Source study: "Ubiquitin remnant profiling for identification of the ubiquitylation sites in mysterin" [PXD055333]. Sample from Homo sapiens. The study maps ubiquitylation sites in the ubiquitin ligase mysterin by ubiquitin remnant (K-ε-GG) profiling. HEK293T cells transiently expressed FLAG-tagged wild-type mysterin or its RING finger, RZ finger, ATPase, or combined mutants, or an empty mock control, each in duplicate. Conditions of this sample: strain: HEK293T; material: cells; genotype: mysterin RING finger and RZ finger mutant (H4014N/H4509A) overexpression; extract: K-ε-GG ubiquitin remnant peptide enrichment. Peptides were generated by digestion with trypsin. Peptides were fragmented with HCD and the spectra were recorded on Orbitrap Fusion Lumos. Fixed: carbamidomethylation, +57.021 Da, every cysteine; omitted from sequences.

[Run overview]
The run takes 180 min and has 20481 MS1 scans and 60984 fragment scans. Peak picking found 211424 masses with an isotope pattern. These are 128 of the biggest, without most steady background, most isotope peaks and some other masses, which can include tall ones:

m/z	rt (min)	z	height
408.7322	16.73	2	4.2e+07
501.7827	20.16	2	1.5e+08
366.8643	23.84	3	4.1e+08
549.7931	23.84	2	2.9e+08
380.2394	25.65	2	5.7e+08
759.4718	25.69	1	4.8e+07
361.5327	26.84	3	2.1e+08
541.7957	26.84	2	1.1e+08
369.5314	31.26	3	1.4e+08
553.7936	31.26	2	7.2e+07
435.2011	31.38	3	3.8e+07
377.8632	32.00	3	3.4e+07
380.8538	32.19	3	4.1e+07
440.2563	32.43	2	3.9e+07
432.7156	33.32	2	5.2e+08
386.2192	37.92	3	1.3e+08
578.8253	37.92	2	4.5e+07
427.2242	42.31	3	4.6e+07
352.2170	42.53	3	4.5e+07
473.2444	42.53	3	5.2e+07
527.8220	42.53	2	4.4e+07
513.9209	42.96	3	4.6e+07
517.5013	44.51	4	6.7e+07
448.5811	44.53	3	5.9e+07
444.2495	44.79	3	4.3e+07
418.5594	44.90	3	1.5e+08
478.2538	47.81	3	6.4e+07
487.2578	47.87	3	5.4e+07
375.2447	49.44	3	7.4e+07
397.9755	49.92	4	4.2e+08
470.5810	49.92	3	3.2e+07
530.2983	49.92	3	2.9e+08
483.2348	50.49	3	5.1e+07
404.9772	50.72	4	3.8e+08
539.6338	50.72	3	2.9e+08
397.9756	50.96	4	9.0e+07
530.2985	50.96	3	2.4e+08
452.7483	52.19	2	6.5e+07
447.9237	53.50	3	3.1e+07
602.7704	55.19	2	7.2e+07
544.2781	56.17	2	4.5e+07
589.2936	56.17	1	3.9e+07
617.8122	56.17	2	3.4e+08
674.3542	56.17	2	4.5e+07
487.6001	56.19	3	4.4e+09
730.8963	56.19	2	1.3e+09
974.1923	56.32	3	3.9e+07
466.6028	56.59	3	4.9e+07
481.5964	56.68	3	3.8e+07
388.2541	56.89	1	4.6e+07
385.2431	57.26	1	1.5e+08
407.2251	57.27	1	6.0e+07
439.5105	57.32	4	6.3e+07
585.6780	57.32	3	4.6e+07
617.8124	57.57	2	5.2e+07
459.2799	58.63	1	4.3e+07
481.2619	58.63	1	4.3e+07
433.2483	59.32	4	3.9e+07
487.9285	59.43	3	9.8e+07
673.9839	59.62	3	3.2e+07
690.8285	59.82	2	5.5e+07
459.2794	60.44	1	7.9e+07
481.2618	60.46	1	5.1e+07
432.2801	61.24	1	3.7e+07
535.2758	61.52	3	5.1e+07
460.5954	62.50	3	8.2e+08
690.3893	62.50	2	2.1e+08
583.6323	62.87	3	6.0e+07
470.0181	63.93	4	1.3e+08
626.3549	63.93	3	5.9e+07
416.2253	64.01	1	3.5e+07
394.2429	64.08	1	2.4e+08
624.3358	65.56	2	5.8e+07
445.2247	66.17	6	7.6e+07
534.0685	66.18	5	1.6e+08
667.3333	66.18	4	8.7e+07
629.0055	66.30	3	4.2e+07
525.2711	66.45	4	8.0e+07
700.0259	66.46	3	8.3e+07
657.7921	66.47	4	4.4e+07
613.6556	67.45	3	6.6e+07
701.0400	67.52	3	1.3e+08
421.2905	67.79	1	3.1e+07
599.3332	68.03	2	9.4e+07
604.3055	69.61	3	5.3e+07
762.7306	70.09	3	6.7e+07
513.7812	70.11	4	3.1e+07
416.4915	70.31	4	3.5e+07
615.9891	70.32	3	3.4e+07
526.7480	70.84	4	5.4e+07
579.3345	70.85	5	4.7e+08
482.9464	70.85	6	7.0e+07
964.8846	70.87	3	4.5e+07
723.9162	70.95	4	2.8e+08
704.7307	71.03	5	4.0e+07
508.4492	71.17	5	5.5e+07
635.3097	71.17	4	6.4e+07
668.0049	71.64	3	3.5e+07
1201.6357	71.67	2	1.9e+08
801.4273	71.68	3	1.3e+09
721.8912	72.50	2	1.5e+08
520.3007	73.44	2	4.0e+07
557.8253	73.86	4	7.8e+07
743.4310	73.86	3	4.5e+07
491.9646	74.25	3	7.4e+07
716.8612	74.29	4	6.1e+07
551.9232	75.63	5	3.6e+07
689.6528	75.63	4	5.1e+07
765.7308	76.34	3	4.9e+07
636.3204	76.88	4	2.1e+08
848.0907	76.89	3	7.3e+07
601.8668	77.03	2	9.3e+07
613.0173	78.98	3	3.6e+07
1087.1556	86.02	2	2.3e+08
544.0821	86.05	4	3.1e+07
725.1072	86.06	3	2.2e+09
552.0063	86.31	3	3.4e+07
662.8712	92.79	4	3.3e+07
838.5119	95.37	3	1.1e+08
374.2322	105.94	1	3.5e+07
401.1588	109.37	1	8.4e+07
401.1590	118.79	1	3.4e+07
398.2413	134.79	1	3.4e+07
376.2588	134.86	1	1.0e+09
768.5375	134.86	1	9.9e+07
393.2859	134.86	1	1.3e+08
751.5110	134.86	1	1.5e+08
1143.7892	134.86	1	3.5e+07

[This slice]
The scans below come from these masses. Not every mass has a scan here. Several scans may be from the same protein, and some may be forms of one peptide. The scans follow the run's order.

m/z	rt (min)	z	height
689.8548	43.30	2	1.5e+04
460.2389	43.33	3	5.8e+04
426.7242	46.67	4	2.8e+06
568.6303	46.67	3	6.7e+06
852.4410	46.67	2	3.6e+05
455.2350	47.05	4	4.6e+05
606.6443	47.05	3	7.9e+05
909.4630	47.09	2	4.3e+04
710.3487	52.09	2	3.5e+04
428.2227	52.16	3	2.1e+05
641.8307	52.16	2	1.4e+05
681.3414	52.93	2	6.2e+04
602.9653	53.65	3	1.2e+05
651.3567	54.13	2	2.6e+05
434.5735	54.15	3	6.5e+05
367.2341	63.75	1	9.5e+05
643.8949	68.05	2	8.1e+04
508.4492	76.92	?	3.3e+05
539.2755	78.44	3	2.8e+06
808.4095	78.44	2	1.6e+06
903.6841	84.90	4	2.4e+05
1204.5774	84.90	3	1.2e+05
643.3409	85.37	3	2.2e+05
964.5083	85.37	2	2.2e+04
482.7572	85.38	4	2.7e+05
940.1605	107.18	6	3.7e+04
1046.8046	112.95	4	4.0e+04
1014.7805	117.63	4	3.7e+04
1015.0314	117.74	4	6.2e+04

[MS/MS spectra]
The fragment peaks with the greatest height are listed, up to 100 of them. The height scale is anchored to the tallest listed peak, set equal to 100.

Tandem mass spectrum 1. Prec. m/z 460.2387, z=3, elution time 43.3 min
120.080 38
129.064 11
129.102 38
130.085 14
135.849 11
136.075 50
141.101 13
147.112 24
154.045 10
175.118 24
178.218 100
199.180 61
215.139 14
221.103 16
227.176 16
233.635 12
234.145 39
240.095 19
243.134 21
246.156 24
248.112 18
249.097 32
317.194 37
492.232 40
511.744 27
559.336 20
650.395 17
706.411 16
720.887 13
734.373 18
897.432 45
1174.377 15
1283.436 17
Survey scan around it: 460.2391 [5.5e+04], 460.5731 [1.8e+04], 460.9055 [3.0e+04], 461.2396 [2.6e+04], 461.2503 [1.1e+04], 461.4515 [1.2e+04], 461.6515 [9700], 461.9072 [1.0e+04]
Peptide call: QHPFYFK[+114.0429]AAR [firm]
Explained peaks: 175.118 [y1], 246.156 [y2], 317.194 [y3], 559.336 [y4], 706.411 [y5], 248.112 [b2-H2O], 249.097 [b2-NH3], 492.232 [b4-H2O], 120.080 [F immonium], 136.075 [Y immonium]

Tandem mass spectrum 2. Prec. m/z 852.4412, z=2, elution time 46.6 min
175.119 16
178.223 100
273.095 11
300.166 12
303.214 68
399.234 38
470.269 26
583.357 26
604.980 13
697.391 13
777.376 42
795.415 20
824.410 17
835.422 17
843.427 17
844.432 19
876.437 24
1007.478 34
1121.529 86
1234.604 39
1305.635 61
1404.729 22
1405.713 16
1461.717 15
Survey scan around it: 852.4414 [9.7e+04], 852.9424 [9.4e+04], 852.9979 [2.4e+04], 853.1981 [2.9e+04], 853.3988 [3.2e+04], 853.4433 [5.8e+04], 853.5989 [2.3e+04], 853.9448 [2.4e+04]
Peptide call: K[+114.0429]GVAINMVTEEDKR [firm]
Explained peaks: 175.119 [y1], 303.214 [y2], 777.376 [y6], 876.437 [y7], 1007.478 [y8], 1121.529 [y9], 1234.604 [y10], 1305.635 [y11], 1404.729 [y12], 1461.717 [y13], 300.166 [b2], 399.234 [b3], 470.269 [b4], 583.357 [b5], 697.391 [b6], 843.427 [precursor-H2O++]

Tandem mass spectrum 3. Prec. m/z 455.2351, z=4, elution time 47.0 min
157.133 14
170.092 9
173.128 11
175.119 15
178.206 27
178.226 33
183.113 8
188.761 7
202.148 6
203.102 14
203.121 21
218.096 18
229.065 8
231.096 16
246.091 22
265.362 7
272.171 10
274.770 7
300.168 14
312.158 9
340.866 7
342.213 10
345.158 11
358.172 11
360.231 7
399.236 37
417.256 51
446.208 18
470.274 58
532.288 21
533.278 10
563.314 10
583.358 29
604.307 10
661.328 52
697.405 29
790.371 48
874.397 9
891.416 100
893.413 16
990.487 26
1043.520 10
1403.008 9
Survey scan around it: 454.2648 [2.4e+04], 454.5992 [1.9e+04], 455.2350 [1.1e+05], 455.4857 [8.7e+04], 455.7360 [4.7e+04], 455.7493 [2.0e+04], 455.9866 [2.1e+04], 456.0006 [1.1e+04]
Compared with scan 2, the neutral mass is about 114.04 Da heavier. The peaks in common include that scan's b2, b3, b4, b5, b6 and y1. Shifted by that mass: scan 2's y2 to 417.256, y6 to 891.416, y7 to 990.487.
Peptide call: K[+114.0429]GVAINMVTEEDK[+114.0429]R [good]
Explained peaks: 175.119 [y1], 417.256 [y2], 532.288 [y3], 661.328 [y4], 790.371 [y5], 891.416 [y6], 990.487 [y7], 300.168 [b2], 399.236 [b3], 470.274 [b4], 583.358 [b5], 697.405 [b6], 874.397 [y6-NH3], 272.171 [a2], 203.102 [TE-CO internal], 218.096 [NM-CO internal], 231.096 [TE internal], 246.091 [NM internal], 345.158 [NMV internal], 358.172 [DK[+114.0429] internal], 446.208 [NMVT internal]

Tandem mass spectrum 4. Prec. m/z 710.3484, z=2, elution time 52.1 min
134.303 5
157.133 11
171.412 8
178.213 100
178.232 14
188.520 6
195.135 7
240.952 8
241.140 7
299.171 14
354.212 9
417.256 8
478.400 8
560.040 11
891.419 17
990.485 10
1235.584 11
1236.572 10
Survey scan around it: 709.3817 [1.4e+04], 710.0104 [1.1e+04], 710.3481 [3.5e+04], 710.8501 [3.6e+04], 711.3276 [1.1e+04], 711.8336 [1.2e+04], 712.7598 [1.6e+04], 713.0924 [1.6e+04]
Against scan 3, this peptide measures about 398.23 Da lighter. Recurring here: scan 3's y2, y6 and y7. Shifted by that mass: scan 3's b6 to 299.171 (b3 here).
Peptide call: AINMVTEEDK[+114.0429]R [firm]
Explained peaks: 417.256 [y2], 891.419 [y6], 990.485 [y7], 1235.584 [y9], 299.171 [b3], 157.133 [a2]

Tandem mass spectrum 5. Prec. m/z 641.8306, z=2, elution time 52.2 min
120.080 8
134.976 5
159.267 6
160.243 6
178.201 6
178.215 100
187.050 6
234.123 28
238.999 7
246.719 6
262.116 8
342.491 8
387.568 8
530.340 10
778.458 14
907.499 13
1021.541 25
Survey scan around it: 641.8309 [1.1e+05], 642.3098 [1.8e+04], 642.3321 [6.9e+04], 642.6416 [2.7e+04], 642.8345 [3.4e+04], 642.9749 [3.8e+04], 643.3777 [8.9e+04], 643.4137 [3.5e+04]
Peptide call: NFNETFLK[+114.0429]R [firm]
Explained peaks: 530.340 [y3], 778.458 [y5], 907.499 [y6], 1021.541 [y7], 262.116 [b2], 234.123 [a2], 120.080 [F immonium]

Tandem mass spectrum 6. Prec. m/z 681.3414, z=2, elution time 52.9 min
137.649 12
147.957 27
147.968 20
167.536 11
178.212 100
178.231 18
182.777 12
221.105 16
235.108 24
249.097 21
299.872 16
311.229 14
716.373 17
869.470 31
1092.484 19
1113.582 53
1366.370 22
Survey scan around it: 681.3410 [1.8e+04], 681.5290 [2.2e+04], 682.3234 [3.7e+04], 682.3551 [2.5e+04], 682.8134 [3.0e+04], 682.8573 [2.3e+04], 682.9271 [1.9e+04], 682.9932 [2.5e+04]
Peptide call: [-17.0265]-QHPFYFK[+114.0429]AAR [tentative]
Explained peaks: 869.470 [y6], 1113.582 [y8], 249.097 [b2], 221.105 [a2]

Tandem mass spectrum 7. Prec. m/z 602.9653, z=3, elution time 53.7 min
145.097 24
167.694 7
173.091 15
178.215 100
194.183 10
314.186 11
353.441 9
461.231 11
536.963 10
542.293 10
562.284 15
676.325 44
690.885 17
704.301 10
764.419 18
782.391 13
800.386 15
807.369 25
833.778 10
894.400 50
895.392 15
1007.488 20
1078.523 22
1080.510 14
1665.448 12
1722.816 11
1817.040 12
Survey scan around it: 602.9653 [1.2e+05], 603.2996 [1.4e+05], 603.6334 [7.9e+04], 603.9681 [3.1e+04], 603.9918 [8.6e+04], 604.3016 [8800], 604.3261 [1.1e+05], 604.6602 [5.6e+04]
Peptide call: TAQWK[+114.0429]ALSMNTENAK [firm]
Explained peaks: 461.231 [y4], 562.284 [y5], 676.325 [y6], 807.369 [y7], 894.400 [y8], 1007.488 [y9], 1078.523 [y10], 173.091 [b2], 314.186 [y3-H2O], 782.391 [b6-H2O], 145.097 [a2]

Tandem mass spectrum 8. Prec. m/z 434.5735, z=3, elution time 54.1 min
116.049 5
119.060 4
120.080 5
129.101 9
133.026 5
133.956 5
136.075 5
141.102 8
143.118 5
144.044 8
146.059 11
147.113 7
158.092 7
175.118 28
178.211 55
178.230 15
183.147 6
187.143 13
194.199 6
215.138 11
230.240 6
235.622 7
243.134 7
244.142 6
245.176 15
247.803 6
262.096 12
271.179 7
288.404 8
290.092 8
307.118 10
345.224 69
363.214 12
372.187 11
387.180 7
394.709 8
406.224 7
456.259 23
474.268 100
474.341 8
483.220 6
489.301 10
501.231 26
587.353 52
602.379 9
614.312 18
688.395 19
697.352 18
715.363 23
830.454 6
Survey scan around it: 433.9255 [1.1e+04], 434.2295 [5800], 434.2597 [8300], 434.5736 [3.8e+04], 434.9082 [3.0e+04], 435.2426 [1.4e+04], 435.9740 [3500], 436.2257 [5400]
Peptide call: K[+114.0429]EELTLEGIR [firm]
Explained peaks: 175.118 [y1], 345.224 [y3], 474.268 [y4], 587.353 [y5], 688.395 [y6], 372.187 [b2], 501.231 [b3], 614.312 [b4], 715.363 [b5], 158.092 [y1-NH3], 271.179 [y2-NH3], 456.259 [y4-H2O], 483.220 [b3-H2O], 697.352 [b5-H2O], 187.143 [LT-CO internal], 215.138 [LT internal], 243.134 [EL internal]

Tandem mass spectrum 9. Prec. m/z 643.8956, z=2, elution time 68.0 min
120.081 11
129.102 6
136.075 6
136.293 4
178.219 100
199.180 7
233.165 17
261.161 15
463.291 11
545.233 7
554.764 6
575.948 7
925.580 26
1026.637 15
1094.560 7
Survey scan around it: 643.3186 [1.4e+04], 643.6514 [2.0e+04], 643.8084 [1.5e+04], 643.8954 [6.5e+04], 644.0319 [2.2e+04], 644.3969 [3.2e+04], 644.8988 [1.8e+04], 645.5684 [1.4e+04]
Peptide call: FLTPLK[+114.0429]NLVK [tentative]
Explained peaks: 925.580 [y7], 463.291 [y7++], 1026.637 [y8], 261.161 [b2], 129.102 [y1-H2O], 233.165 [a2], 120.081 [F immonium]

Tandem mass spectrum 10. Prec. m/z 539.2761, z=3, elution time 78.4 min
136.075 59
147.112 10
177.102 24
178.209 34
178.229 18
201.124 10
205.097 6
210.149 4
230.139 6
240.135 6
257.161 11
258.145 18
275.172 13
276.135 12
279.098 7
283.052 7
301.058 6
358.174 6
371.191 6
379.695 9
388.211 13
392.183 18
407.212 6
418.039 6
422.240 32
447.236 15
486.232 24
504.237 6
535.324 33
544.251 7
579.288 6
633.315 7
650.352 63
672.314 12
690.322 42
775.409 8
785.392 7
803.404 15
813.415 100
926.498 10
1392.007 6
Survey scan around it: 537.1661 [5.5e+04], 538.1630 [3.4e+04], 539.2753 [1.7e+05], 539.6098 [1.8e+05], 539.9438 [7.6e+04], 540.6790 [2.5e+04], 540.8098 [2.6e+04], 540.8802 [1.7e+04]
Peptide call: GFK[+114.0429]DQIYDIFQK [firm]
Explained peaks: 147.112 [y1], 275.172 [y2], 422.240 [y3], 535.324 [y4], 650.352 [y5], 813.415 [y6], 407.212 [y6++], 926.498 [y7], 205.097 [b2], 447.236 [b3], 690.322 [b5], 803.404 [b6], 257.161 [y2-H2O], 258.145 [y2-NH3], 544.251 [b4-H2O], 672.314 [b5-H2O], 785.392 [b6-H2O], 177.102 [a2], 775.409 [a6], 276.135 [FQ internal], 279.098 [YD internal], 358.174 [K[+114.0429]D internal], 392.183 [IYD internal], 486.232 [K[+114.0429]DQ internal], 136.075 [Y immonium]

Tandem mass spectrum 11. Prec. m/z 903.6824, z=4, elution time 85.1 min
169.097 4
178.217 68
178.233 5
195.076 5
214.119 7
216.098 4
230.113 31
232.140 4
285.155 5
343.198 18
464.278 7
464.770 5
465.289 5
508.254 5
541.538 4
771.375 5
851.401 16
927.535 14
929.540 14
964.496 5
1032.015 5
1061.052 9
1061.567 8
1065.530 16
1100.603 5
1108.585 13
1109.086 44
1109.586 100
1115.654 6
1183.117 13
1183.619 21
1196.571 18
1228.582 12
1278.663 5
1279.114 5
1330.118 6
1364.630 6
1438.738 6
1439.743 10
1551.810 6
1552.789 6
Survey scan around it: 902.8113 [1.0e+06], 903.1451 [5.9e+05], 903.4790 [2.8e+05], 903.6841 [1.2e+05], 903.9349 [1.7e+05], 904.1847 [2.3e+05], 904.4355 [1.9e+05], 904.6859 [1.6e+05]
Peptide call: AAAASAAEAGIATTGTEDSDDALLK[+114.0429]MTISQQEFGR [good]
Explained peaks: 232.140 [y2], 508.254 [y4], 851.401 [y7], 964.496 [y8], 1065.530 [y9], 1196.571 [y10], 1438.738 [y11], 1551.810 [y12], 1364.630 [y24++], 214.119 [b3], 285.155 [b4], 771.375 [b10]

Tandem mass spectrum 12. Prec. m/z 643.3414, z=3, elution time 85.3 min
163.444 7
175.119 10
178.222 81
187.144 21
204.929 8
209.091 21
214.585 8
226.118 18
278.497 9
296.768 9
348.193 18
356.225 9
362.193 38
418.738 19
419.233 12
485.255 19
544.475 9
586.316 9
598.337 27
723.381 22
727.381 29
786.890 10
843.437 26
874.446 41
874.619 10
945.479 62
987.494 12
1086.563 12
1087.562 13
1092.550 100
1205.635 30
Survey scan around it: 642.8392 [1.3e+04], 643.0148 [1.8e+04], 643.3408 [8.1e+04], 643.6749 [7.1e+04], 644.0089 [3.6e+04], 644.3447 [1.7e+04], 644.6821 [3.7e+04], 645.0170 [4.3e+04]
Peptide call: NKIETHLFAFEIYFR [firm]
Explained peaks: 175.119 [y1], 485.255 [y3], 598.337 [y4], 727.381 [y5], 874.446 [y6], 945.479 [y7], 1092.550 [y8], 1205.635 [y9], 786.890 [y12++], 843.437 [y13++], 356.225 [b3], 586.316 [b5], 723.381 [b6], 362.193 [b6++], 418.738 [b7++], 226.118 [b2-NH3]

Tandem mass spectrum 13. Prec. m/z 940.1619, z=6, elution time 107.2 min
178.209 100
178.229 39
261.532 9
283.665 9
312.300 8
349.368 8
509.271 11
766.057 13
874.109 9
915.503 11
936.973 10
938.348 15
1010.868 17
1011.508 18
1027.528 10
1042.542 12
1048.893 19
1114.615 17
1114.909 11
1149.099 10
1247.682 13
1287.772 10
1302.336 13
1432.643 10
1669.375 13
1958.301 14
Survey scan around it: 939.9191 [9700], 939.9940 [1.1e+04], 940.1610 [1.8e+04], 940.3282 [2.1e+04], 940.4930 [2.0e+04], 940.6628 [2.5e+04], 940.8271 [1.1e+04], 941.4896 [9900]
Peptide call: no peptide assigned

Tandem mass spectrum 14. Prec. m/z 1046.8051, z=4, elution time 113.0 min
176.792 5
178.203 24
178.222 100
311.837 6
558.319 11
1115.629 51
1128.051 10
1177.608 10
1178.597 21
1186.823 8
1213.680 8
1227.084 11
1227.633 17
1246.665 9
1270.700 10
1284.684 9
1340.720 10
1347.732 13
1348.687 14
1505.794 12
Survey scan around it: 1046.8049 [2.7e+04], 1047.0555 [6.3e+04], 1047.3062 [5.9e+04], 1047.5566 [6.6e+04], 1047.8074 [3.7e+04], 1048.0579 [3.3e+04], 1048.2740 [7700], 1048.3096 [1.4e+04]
Peptide call: GFK[+114.0429]DQIYDIFQKLNSNTQVVLLSATMPSDVLEVTKK [tentative]; alternatively GFKDQIYDIFQK[+114.0429]LNSNTQVVLLSATMPSDVLEVTKK [speculative]
The doubt is over which residue is modified.
Explained peaks for the leading candidate: 1115.629 [y10], 558.319 [y10++], 1246.665 [y11], 1347.732 [y12], 1505.794 [y14], 1128.051 [b18++], 1177.608 [b19++]

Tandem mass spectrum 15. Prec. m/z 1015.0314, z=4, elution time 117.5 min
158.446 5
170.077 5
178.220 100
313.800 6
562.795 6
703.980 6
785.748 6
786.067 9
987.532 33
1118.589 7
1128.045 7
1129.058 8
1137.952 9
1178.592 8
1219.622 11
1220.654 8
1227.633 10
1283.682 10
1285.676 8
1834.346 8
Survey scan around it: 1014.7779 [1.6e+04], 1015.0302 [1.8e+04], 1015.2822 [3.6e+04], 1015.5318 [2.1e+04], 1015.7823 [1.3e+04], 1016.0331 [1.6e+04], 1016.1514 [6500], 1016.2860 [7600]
Peptide call: GFK[+114.0429]DQIYDIFQKLNSNTQVVLLSATMPSDVLEVTK at M+1 [speculative]; alternatively GFKDQIYDIFQK[+114.0429]LNSNTQVVLLSATMPSDVLEVTK at M+1 [speculative]
The doubt is over which residue is modified.
Explained peaks for the leading candidate: 987.532 [y9], 1118.589 [y10], 1219.622 [y11], 1128.045 [b18++], 1283.682 [b21++], 1285.676 [y24-NH3++]

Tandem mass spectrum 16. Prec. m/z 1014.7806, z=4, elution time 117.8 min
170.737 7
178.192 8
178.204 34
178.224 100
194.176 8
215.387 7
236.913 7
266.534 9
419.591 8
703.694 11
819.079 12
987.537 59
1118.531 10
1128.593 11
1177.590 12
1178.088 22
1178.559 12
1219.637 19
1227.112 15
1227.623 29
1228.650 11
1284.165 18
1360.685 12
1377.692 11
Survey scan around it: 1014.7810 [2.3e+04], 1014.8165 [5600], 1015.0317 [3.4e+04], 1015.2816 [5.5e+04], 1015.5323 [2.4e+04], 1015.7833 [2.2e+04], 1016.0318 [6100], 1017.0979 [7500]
Peptide call: GFKDQIYDIFQK[+114.0429]LNSNTQVVLLSATMPSDVLEVTK [speculative]; alternatively GFK[+114.0429]DQIYDIFQKLNSNTQVVLLSATMPSDVLEVTK [speculative]
The doubt is over which residue is modified.
Explained peaks for the leading candidate: 987.537 [y9], 1219.637 [y11], 1377.692 [y13], 1227.623 [b10], 1177.590 [b19++], 1227.112 [b20++], 1360.685 [y13-NH3], 1178.088 [b19++ iso1]

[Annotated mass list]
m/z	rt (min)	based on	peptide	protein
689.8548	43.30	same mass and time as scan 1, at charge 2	QHPFYFK[+114.0429]AAR	NAA15
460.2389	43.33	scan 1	QHPFYFK[+114.0429]AAR	NAA15
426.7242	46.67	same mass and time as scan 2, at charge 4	K[+114.0429]GVAINMVTEEDKR	EIF4A1
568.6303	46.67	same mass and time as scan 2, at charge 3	K[+114.0429]GVAINMVTEEDKR	EIF4A1
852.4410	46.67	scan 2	K[+114.0429]GVAINMVTEEDKR	EIF4A1
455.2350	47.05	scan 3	K[+114.0429]GVAINMVTEEDK[+114.0429]R	EIF4A1
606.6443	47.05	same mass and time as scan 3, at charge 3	K[+114.0429]GVAINMVTEEDK[+114.0429]R	EIF4A1
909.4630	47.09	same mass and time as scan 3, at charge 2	K[+114.0429]GVAINMVTEEDK[+114.0429]R	EIF4A1
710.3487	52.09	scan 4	AINMVTEEDK[+114.0429]R	EIF4A1
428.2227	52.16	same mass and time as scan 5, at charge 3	NFNETFLK[+114.0429]R	NAA15
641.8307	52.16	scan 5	NFNETFLK[+114.0429]R	NAA15
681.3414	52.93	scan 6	[-17.0265]-QHPFYFK[+114.0429]AAR (uncertain)	NAA15, if the peptide is right
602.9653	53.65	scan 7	TAQWK[+114.0429]ALSMNTENAK	SLC4A7 (or a close relative)
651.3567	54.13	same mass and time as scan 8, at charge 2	K[+114.0429]EELTLEGIR	EIF4A1
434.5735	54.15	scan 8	K[+114.0429]EELTLEGIR	EIF4A1
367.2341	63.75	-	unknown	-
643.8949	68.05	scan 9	FLTPLK[+114.0429]NLVK (uncertain)	NAA15, if the peptide is right
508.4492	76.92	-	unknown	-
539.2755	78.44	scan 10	GFK[+114.0429]DQIYDIFQK	EIF4A1
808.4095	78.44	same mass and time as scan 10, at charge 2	GFK[+114.0429]DQIYDIFQK	EIF4A1
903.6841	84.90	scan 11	AAAASAAEAGIATTGTEDSDDALLK[+114.0429]MTISQQEFGR	PSMD4
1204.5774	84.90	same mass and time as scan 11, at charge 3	AAAASAAEAGIATTGTEDSDDALLK[+114.0429]MTISQQEFGR	PSMD4
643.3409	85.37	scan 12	NKIETHLFAFEIYFR	NAA15
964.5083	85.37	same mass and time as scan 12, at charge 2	NKIETHLFAFEIYFR	NAA15
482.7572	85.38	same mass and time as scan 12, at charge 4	NKIETHLFAFEIYFR	NAA15
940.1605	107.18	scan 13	unknown	-
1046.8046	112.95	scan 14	GFK[+114.0429]DQIYDIFQKLNSNTQVVLLSATMPSDVLEVTKK (only a guess)	EIF4A1, if the peptide is right
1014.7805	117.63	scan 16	GFKDQIYDIFQK[+114.0429]LNSNTQVVLLSATMPSDVLEVTK (only a guess)	EIF4A1, if the peptide is right
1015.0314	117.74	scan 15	GFK[+114.0429]DQIYDIFQKLNSNTQVVLLSATMPSDVLEVTK at M+1 (only a guess)	EIF4A1, if the peptide is right

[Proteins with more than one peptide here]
- Scans 1, 5 and 12: 3 peptides of N-alpha-acetyltransferase 15, NatA auxiliary subunit (NAA15, Q9BXJ9). These scans cover residues 550-559, 670-684 and 749-757 of its 866 residues. Scans 6 and 9 may belong here too.
- Scans 2, 3, 4, 8 and 10: 4 peptides of Eukaryotic initiation factor 4A-I (EIF4A1, P60842). These scans cover residues 191-202, 238-247 and 369-382 of its 406 residues. Scans 14, 15 and 16 may belong here too.